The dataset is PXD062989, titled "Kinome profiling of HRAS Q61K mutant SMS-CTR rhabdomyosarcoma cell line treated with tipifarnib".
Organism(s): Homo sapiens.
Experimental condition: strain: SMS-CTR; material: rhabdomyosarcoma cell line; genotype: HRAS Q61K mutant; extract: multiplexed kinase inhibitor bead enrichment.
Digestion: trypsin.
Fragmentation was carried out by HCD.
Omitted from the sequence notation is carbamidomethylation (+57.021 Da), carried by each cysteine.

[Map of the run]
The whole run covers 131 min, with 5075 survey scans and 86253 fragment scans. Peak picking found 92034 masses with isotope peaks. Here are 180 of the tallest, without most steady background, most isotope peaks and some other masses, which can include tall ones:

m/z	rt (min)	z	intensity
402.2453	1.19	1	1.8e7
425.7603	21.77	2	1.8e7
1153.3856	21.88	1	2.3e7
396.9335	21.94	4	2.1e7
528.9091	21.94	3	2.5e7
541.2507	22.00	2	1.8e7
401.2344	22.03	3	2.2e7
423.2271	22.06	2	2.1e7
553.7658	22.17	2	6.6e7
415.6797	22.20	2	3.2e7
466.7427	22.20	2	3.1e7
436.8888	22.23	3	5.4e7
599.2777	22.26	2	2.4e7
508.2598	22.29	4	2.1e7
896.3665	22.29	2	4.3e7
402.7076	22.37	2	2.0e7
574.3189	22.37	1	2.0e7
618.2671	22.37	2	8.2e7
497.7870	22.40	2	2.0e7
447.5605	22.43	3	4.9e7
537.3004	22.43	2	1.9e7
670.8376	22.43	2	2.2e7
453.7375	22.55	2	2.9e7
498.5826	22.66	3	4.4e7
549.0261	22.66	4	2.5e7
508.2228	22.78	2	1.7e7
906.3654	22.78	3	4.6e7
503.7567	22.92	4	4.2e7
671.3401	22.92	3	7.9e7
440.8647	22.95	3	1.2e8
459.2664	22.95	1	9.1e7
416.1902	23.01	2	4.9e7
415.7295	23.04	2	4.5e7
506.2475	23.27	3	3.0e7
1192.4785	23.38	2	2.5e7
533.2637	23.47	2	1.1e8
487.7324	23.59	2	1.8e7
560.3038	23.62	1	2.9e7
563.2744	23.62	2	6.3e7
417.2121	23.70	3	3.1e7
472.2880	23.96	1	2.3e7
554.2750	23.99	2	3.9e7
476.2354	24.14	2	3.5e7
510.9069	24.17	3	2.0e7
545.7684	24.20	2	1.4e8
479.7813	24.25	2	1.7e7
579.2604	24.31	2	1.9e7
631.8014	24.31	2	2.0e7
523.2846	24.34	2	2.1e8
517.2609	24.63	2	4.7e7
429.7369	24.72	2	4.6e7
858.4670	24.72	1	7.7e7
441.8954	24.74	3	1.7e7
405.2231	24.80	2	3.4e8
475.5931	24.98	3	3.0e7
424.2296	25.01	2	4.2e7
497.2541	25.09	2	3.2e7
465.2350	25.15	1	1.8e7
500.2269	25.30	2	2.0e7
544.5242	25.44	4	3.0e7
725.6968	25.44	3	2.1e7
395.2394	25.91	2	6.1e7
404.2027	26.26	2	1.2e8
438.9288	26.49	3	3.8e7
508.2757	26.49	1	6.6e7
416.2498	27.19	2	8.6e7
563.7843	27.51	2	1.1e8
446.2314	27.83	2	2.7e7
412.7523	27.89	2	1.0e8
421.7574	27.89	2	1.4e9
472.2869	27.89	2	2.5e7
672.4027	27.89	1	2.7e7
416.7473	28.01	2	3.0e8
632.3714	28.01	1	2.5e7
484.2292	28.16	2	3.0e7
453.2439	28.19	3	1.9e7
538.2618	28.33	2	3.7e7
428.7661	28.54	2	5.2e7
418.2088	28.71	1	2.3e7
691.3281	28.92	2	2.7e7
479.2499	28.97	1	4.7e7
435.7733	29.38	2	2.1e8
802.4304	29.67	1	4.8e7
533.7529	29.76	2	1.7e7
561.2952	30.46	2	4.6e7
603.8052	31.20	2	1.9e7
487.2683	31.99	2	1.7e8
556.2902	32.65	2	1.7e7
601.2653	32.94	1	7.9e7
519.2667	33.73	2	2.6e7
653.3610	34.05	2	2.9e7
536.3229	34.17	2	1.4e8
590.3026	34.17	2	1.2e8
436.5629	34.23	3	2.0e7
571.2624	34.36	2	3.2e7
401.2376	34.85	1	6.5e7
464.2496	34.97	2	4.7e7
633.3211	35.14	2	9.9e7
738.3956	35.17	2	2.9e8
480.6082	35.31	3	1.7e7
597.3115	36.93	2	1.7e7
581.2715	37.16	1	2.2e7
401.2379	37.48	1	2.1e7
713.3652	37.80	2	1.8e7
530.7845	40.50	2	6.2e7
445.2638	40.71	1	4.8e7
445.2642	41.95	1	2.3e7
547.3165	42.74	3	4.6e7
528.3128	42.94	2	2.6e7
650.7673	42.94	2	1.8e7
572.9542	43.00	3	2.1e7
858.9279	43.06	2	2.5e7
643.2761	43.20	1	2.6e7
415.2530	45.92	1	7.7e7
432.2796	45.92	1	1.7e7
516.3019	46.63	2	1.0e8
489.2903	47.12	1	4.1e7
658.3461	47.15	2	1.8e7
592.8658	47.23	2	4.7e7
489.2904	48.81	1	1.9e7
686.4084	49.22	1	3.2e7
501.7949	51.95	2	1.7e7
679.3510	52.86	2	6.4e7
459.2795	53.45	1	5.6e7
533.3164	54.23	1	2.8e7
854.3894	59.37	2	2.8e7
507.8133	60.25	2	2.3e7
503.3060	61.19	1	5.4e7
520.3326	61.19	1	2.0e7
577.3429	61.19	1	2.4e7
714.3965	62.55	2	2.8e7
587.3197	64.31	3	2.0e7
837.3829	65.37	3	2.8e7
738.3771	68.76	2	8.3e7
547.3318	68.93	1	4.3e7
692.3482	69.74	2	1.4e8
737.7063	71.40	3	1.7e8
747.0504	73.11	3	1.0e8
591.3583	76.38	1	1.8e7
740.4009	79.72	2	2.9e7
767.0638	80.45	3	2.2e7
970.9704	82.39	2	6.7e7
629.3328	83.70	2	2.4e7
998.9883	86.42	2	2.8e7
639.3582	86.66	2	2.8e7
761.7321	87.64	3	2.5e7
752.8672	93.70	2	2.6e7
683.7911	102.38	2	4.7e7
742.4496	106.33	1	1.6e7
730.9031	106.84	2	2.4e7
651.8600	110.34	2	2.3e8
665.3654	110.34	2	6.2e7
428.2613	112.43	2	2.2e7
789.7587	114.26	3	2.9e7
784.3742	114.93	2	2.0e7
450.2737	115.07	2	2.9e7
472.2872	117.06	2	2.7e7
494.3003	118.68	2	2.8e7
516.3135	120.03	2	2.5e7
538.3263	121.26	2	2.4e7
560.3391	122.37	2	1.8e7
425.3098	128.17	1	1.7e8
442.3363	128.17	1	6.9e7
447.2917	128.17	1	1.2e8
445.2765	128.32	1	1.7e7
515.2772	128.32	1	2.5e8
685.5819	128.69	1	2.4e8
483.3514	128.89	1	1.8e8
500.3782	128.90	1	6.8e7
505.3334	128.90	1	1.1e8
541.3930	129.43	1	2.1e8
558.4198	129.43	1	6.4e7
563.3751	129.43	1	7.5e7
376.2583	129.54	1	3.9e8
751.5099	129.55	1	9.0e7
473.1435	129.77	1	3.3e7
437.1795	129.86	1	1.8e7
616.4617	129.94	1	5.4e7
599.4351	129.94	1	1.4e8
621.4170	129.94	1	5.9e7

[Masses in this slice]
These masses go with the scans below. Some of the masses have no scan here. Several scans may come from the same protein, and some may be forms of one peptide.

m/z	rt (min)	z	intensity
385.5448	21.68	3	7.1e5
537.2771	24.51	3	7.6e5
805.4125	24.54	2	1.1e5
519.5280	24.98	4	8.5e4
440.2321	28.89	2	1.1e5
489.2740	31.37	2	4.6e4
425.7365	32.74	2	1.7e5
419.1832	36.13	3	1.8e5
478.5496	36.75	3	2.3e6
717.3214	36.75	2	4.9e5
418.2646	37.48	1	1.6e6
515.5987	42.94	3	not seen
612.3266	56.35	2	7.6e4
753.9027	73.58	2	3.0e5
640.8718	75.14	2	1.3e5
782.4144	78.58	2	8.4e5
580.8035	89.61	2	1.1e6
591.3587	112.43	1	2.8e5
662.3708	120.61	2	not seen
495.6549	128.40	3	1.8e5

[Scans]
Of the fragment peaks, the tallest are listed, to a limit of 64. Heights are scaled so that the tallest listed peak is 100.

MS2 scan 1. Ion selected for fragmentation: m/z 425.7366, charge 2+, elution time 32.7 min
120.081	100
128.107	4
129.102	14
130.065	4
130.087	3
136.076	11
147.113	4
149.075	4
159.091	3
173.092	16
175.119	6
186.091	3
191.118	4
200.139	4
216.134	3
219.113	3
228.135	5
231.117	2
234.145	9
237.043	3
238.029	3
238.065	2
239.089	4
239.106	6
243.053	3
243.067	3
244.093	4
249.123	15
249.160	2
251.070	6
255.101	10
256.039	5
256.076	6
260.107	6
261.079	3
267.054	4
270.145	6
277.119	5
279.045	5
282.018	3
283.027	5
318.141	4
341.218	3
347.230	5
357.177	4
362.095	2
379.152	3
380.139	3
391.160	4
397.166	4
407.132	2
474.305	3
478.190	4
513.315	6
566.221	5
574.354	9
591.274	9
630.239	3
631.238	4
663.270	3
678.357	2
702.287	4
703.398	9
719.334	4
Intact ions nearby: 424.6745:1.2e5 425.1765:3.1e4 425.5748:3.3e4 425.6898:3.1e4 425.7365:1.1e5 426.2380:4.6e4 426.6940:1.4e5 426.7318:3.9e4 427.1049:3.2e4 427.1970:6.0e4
Matched peaks:
y_1	147.113
y_2	234.145
y_3	347.230
y_5	574.354
y_6	703.398
b_2	277.119
b_3	391.160
y_1-H2O	129.102
y_1-NH3	130.087
y_2-H2O	216.134
a_2	249.123
int. NL-CO	200.139
int. NL	228.135
int. EN	244.093
int. NLL	341.218
int. ENL	357.177
imm(F)	120.081
Candidate sequences:
- FENLLSK: secure, 99%
Source protein: Calcium/calmodulin-dependent protein kinase type II subunit gamma (CAMK2G, Q13555)

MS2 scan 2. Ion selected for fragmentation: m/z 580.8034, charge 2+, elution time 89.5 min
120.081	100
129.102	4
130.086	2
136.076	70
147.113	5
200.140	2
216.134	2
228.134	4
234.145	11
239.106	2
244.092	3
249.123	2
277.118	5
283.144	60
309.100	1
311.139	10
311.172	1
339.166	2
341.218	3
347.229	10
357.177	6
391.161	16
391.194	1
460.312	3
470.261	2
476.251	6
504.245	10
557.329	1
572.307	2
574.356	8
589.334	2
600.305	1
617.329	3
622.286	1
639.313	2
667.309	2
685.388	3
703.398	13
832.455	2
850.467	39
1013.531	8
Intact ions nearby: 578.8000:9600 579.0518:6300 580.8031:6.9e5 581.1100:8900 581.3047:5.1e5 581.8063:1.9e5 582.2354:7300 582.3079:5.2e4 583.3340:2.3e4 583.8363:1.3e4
Compared with scan 1, the neutral mass is about 310.13 Da heavier. The peaks in common include scan 1's y_1, y_2, y_3, y_5 and y_6.
Matched peaks:
y_1	147.113
y_2	234.145
y_3	347.229
y_4	460.312
y_5	574.356
y_6	703.398
y_7	850.467
y_8	1013.531
b_2	311.139
y_1-H2O	129.102
y_1-NH3	130.086
y_2-H2O	216.134
y_5-NH3	557.329
y_6-H2O	685.388
y_7-H2O	832.455
a_2	283.144
int. NL-CO	200.140
int. NL	228.134
int. EN	244.092
int. FE-CO	249.123
int. FE	277.118
int. ENL-H2O	339.166
int. NLL	341.218
int. ENL	357.177
int. FEN	391.161
int. ENLL	470.261
int. FENL	504.245
imm(F)	120.081
imm(Y)	136.076
Candidate sequences:
- FYFENLLSK: secure, 99%
Source protein: Calcium/calmodulin-dependent protein kinase type II subunit gamma (CAMK2G, Q13555)

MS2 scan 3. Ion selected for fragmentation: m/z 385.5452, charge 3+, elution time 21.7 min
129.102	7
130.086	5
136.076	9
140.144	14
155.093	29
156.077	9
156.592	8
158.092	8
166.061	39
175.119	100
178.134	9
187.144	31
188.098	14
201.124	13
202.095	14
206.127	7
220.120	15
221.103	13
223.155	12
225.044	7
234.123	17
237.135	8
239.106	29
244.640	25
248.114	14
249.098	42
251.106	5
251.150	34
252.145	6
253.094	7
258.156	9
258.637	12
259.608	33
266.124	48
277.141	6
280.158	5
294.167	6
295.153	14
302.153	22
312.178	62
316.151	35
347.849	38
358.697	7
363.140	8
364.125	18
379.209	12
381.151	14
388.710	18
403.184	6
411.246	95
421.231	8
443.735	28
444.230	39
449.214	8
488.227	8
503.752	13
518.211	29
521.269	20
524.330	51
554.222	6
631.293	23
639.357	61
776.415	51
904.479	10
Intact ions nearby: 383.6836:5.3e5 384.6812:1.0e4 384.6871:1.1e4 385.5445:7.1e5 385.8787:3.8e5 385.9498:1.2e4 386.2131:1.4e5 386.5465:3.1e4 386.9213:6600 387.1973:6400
Matched peaks:
y_1	175.119
y_2	312.178
y_2 2+	156.592
y_3	411.246
y_3 2+	206.127
y_4	524.330
y_5	639.357
y_6	776.415
y_6 2+	388.710
y_7	904.479
y_8 2+	521.269
y_8 3+	347.849
b_2	251.150
b_3	379.209
b_4 2+	258.637
b_5	631.293
b_5 2+	316.151
y_1-NH3	158.092
y_2-H2O	294.167
y_2-NH3	295.153
y_7-H2O 2+	443.735
y_7-NH3 2+	444.230
a_2	223.155
int. VH	237.135
int. HD	253.094
int. HQ	266.124
int. QHD	381.151
int. HQH	403.184
int. HQHD	518.211
Candidate sequences:
- IHQHDIVHR: secure, 99%
Source protein: Calcium/calmodulin-dependent protein kinase type II subunit gamma (CAMK2G, Q13555)

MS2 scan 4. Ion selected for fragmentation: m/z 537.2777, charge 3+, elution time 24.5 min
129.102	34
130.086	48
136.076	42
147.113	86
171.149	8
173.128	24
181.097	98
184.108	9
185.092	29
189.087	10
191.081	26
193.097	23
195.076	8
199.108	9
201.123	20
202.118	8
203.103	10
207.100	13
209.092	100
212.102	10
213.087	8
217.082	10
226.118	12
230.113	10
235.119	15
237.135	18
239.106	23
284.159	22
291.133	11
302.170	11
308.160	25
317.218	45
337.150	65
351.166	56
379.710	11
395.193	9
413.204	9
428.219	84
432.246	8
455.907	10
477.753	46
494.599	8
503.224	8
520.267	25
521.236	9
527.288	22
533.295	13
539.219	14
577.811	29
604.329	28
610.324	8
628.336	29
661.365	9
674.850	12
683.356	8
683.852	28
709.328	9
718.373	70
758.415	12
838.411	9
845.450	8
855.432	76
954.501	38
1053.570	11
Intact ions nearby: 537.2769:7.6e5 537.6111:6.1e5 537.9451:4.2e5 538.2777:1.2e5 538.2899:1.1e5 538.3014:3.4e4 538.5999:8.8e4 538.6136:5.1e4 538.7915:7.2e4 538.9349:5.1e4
Matched peaks:
y_1	147.113
y_3	317.218
y_4	432.246
y_5	533.295
y_6	604.329
y_7	718.373
y_8	855.432
y_8 2+	428.219
y_9	954.501
y_9 2+	477.753
y_10	1053.570
y_10 2+	527.288
y_11 2+	577.811
y_12 2+	628.336
y_1-H2O	129.102
y_1-NH3	130.086
y_8-NH3	838.411
y_13-H2O 2+	683.356
y_13-NH3 2+	683.852
b_2-H2O	209.092
b_3-H2O	337.150
a_2	199.108
int. TV-CO	173.128
int. TT-H2O	185.092
int. TD-CO	189.087
int. TV	201.123
int. QT-CO	202.118
int. TT	203.103
int. QT-H2O	212.102
int. TD	217.082
int. PQ	226.118
int. QT	230.113
int. VH	237.135
int. TTV-H2O	284.159
int. TTV	302.170
Candidate sequences:
- EPQTTVVHNATDGIK: secure, 99%
Source protein: Calcium/calmodulin-dependent protein kinase type II subunit gamma (CAMK2G, Q13555)

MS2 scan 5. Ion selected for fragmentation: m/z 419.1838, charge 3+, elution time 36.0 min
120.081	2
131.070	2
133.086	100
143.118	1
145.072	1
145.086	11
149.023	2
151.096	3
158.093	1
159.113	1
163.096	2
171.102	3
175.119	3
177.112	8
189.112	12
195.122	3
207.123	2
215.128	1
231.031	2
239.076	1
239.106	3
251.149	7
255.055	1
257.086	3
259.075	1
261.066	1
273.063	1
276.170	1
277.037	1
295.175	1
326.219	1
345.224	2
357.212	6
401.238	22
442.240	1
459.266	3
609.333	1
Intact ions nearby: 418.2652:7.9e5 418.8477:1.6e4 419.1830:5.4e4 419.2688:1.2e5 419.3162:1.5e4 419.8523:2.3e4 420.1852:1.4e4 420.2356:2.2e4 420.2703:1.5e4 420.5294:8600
Matched peaks: no ion series assigned
Candidate sequences: unassigned

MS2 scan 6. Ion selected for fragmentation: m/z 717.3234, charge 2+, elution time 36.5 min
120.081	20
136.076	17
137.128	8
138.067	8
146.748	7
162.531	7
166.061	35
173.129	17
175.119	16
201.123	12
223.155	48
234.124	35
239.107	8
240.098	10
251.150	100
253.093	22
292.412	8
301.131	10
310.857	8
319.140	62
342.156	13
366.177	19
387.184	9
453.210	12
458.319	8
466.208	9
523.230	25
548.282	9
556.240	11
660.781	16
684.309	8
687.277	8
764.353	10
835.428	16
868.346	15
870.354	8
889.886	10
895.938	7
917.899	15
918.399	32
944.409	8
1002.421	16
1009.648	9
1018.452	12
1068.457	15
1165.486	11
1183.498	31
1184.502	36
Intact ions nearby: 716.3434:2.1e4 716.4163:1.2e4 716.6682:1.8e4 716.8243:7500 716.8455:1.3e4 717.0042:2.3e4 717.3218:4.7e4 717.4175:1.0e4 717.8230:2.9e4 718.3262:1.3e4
Matched peaks:
y_2	319.140
y_3	466.208
y_4	523.230
y_7	868.346
y_9	1068.457
y_10	1183.498
y_11 2+	660.781
b_2	251.150
b_3	366.177
b_4	453.210
y_2-H2O	301.131
y_10-H2O	1165.486
b_5-H2O	548.282
b_7-H2O	764.353
a_2	223.155
int. SI-CO	173.129
int. SI	201.123
int. HD	253.093
int. GFH	342.156
imm(F)	120.081
imm(Y)	136.076
y_10 iso1	1184.502
Candidate sequences:
- LHDSISEEGFHY: secure, 99%
Source protein: Calcium/calmodulin-dependent protein kinase type II subunit gamma (CAMK2G, Q13555) (or a close relative)

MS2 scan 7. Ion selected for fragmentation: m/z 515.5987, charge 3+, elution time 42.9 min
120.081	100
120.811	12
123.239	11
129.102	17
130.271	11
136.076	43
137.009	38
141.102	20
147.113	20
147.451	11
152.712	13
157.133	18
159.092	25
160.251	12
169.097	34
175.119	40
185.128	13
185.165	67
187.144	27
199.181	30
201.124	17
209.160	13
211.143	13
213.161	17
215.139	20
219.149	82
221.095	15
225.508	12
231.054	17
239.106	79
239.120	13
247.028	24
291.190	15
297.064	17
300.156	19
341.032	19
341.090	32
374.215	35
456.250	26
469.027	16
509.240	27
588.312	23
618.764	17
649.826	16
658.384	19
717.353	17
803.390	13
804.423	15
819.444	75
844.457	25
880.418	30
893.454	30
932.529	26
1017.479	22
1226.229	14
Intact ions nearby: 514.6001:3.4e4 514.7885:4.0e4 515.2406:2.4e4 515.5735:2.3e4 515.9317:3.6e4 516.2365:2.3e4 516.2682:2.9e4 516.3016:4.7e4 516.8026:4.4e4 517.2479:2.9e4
Matched peaks:
y_1	175.119
y_3	374.215
y_5	588.312
y_6	717.353
y_7	880.418
y_8	1017.479
y_8 2+	509.240
y_11 2+	649.826
a_2	219.149
imm(F)	120.081
imm(Y)	136.076
Candidate sequences:
- FVPALHYEVDAQR: secure, 99%
Source protein: Serine/threonine-protein kinase ULK3 (ULK3, Q6PHR2)

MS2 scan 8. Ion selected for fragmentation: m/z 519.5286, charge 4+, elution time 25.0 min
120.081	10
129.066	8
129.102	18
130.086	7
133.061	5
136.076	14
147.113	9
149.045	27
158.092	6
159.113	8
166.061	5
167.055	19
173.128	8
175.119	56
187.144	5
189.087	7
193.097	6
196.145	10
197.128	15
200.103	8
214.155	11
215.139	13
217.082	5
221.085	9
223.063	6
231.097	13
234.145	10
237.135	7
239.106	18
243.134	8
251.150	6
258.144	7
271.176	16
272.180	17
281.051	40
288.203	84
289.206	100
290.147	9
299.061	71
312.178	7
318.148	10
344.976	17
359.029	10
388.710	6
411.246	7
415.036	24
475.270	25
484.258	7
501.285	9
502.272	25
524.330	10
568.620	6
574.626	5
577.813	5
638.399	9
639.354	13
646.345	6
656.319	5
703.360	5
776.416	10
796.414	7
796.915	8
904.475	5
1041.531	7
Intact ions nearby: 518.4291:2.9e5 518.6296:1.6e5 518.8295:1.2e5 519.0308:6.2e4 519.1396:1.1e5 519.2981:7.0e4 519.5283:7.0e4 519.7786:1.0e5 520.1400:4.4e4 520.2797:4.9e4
Relative to scan 3, the neutral mass is about 920.47 Da heavier. The peaks in common include scan 3's y_1, y_2, y_3, y_4, y_5, y_6, y_6 2+ and y_7.
Matched peaks:
y_1	175.119
y_2	312.178
y_3	411.246
y_4	524.330
y_5	639.354
y_6	776.416
y_6 2+	388.710
y_7	904.475
y_8	1041.531
y_9 2+	577.813
y_10 2+	646.345
y_11 2+	703.360
y_12 3+	502.272
y_13 2+	796.414
y_1-NH3	158.092
a_2	214.155
y_13 2+ iso1	796.915
Candidate sequences:
- QILESVNHIHQHDIVHR: secure, 99%
Source protein: Calcium/calmodulin-dependent protein kinase type II subunit gamma (CAMK2G, Q13555)

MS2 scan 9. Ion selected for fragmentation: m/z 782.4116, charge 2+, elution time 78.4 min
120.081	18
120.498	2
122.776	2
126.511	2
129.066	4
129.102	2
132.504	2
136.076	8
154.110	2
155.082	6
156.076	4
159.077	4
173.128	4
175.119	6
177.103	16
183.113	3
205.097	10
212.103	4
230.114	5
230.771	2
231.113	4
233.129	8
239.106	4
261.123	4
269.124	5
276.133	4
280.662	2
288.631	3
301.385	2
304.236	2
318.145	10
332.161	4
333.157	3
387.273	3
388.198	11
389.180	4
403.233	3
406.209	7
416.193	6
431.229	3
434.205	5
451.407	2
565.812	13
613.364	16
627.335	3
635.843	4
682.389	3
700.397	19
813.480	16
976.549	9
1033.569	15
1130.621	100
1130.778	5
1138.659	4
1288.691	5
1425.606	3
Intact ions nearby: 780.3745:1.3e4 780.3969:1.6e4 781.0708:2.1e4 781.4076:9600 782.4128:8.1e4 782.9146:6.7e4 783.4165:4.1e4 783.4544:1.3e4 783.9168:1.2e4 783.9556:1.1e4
Matched peaks:
y_1	175.119
y_3	387.273
y_5	613.364
y_6	700.397
y_7	813.480
y_8	976.549
y_9	1033.569
y_10	1130.621
y_10 2+	565.812
y_12	1288.691
b_2	205.097
b_3	276.133
b_4	333.157
b_5	434.205
y_6-H2O	682.389
y_12-H2O 2+	635.843
b_5-H2O	416.193
a_2	177.103
a_5	406.209
int. AG	129.066
int. PG	155.082
int. GT	159.077
int. AGT-H2O	212.103
int. AGT	230.114
int. PGY	318.145
int. PGYL	431.229
imm(F)	120.081
imm(Y)	136.076
Candidate sequences:
- GFAGTPGYLSPEVLR: secure, 99%
Source protein: Calcium/calmodulin-dependent protein kinase type II subunit gamma (CAMK2G, Q13555) (or a close relative)

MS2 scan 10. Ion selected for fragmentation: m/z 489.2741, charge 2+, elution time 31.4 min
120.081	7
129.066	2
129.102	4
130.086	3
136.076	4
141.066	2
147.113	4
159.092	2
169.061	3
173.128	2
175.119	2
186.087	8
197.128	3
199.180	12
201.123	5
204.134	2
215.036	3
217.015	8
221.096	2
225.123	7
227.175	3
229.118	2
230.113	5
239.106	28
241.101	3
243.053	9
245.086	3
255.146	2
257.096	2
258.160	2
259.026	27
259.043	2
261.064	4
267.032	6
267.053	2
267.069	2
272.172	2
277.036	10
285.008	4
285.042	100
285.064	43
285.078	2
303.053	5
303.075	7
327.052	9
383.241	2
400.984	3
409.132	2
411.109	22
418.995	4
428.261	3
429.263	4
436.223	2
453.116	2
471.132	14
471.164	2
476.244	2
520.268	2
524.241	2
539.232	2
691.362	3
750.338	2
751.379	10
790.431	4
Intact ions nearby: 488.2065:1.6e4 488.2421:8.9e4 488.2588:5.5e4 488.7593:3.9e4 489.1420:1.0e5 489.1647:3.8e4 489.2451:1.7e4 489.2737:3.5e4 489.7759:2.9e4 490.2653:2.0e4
Matched peaks: no ion series assigned
Candidate sequences: unidentified

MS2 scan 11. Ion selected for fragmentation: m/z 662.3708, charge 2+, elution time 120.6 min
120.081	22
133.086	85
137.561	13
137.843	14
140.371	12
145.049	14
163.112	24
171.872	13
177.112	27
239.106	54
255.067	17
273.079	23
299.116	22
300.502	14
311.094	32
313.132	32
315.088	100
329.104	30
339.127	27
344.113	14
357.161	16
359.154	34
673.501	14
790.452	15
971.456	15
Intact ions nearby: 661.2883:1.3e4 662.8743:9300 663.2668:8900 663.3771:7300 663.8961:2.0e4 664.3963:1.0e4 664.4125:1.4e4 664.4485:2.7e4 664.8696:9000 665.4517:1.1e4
Matched peaks: no ion series assigned
Candidate sequences: no reliable match

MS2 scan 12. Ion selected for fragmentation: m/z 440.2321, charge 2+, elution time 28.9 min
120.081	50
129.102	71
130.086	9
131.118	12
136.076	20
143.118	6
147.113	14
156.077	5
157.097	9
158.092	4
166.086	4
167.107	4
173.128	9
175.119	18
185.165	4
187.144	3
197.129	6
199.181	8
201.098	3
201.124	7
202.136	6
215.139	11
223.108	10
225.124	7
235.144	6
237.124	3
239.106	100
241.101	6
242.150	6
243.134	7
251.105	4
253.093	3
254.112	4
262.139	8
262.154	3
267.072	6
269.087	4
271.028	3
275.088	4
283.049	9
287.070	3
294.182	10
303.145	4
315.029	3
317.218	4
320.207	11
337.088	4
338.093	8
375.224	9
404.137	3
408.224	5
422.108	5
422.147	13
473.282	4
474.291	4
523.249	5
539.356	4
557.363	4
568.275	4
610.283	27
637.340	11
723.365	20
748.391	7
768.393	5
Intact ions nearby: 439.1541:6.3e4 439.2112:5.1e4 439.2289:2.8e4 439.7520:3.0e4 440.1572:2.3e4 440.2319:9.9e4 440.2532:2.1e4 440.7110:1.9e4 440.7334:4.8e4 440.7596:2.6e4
Matched peaks:
y_1	147.113
y_2	294.182
y_3	408.224
y_4	523.249
y_5	610.283
y_6	723.365
b_2	157.097
y_1-NH3	130.086
b_6-H2O	568.275
a_2	129.102
imm(F)	120.081
Candidate sequences:
- GVLSDNFK: secure, 99%
Source protein: Amidophosphoribosyltransferase (PPAT, Q06203)

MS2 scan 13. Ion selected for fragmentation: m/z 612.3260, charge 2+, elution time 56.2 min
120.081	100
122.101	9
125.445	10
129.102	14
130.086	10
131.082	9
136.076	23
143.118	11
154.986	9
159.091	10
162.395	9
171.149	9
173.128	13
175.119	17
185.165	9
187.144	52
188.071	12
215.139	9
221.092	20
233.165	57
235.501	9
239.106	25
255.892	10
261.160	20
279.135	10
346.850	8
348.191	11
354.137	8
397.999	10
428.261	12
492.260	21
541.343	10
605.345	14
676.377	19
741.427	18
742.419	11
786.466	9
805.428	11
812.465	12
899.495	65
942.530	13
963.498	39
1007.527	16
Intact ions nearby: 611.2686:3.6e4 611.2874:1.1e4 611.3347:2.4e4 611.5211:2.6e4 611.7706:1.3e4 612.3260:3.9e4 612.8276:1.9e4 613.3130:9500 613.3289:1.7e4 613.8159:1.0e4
Matched peaks:
y_1	175.119
y_4	492.260
y_5	605.345
y_6	676.377
y_7	805.428
y_9	963.498
b_2	261.160
b_3	348.191
y_4-CH4SO	428.261
y_5-CH4SO	541.343
y_7-CH4SO	741.427
y_8-CH4SO	812.465
y_9-CH4SO	899.495
a_2	233.165
imm(F)	120.081
Candidate sequences:
- FLSAEAIGIM[+15.9949]R: secure, 99%
Source protein: Serine/threonine-protein kinase N1 (PKN1, Q16512)

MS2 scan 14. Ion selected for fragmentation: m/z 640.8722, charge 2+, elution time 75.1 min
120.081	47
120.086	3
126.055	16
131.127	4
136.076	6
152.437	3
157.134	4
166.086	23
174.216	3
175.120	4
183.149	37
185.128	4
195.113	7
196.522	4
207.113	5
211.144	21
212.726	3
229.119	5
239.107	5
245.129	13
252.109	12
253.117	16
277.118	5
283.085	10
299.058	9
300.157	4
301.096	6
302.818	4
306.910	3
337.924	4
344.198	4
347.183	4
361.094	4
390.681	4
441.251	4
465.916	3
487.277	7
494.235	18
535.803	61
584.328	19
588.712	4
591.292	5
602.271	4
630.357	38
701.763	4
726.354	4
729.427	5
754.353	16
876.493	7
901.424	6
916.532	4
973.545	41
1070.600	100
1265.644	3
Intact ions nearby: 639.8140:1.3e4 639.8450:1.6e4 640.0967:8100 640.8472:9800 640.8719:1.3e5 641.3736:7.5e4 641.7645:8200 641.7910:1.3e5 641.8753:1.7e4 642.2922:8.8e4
Matched peaks:
y_1	175.120
y_6	630.357
y_7	729.427
y_8	876.493
y_9	973.545
y_9 2+	487.277
y_10	1070.600
y_10 2+	535.803
y_11 2+	584.328
b_2	211.144
a_2	183.149
int. PP	195.113
int. PF	245.129
int. PFV	344.198
int. PPFV	441.251
imm(F)	120.081
Candidate sequences:
- LPPPFVPTLSGR: secure, 99%
Source protein: Serine/threonine-protein kinase N1 (PKN1, Q16512)

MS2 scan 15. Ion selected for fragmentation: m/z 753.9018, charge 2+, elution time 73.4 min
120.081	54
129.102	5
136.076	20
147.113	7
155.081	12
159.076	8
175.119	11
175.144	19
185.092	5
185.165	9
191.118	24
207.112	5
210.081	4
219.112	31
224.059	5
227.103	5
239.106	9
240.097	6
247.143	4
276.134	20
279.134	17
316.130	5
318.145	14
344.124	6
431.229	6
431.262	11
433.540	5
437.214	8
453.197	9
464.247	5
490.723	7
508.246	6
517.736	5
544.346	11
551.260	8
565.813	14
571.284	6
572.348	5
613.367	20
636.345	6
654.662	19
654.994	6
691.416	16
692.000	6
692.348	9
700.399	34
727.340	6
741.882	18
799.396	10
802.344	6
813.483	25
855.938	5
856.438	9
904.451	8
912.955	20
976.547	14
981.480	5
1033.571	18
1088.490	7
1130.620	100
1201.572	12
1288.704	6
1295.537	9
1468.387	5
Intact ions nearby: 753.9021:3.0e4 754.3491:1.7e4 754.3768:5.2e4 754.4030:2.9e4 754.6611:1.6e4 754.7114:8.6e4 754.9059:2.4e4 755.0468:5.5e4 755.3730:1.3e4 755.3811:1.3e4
Relative to scan 9, this peptide measures about 57.02 Da lighter. Recurring here: that scan's y_1, y_5, y_6, y_7, y_8, y_9, y_10 and y_10 2+. Moved by the same mass: that scan's b_3 to 219.112 (b_2 here), b_4 to 276.134 (b_3 here).
Matched peaks:
y_1	175.119
y_5	613.367
y_6	700.399
y_7	813.483
y_8	976.547
y_9	1033.571
y_10	1130.620
y_10 2+	565.813
b_2	219.112
b_3	276.134
a_2	191.118
int. PG	155.081
int. GT	159.076
int. SP	185.092
int. PE	227.103
int. PGY	318.145
int. PGYL	431.229
imm(F)	120.081
imm(Y)	136.076
Candidate sequences:
- FAGTPGYLSPEVLR: secure, 99%
Source protein: Calcium/calmodulin-dependent protein kinase type II subunit gamma (CAMK2G, Q13555) (or a close relative)

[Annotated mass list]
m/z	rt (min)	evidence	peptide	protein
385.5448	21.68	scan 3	IHQHDIVHR	CAMK2G
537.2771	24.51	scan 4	EPQTTVVHNATDGIK	CAMK2G
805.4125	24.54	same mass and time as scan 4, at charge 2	EPQTTVVHNATDGIK	CAMK2G
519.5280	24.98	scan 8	QILESVNHIHQHDIVHR	CAMK2G
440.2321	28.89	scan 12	GVLSDNFK	PPAT
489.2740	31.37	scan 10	unlabelled	-
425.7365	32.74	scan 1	FENLLSK	CAMK2G
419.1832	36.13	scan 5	unlabelled	-
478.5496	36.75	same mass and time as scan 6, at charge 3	LHDSISEEGFHY	CAMK2G (or a close relative)
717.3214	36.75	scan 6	LHDSISEEGFHY	CAMK2G (or a close relative)
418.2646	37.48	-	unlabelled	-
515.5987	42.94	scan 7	FVPALHYEVDAQR	ULK3
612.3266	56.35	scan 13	FLSAEAIGIM[+15.9949]R	PKN1
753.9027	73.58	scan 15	FAGTPGYLSPEVLR	CAMK2G (or a close relative)
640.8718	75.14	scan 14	LPPPFVPTLSGR	PKN1
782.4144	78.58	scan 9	GFAGTPGYLSPEVLR	CAMK2G (or a close relative)
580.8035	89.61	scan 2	FYFENLLSK	CAMK2G
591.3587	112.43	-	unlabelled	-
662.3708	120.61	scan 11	unlabelled	-
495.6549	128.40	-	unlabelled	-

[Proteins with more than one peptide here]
- Scans 1, 2, 3, 4, 6, 8, 9 and 15: 8 peptides of Calcium/calmodulin-dependent protein kinase type II subunit gamma (CAMK2G, Q13555). These scans cover residues 76-87, 119-135, 173-187, 365-379 and 477-485 of its 558 residues. 3 of the peptides could also come from a close relative.
- Scans 13 and 14: 2 peptides of Serine/threonine-protein kinase N1 (PKN1, Q16512). These scans cover residues 837-847 and 887-898 of its 942 residues.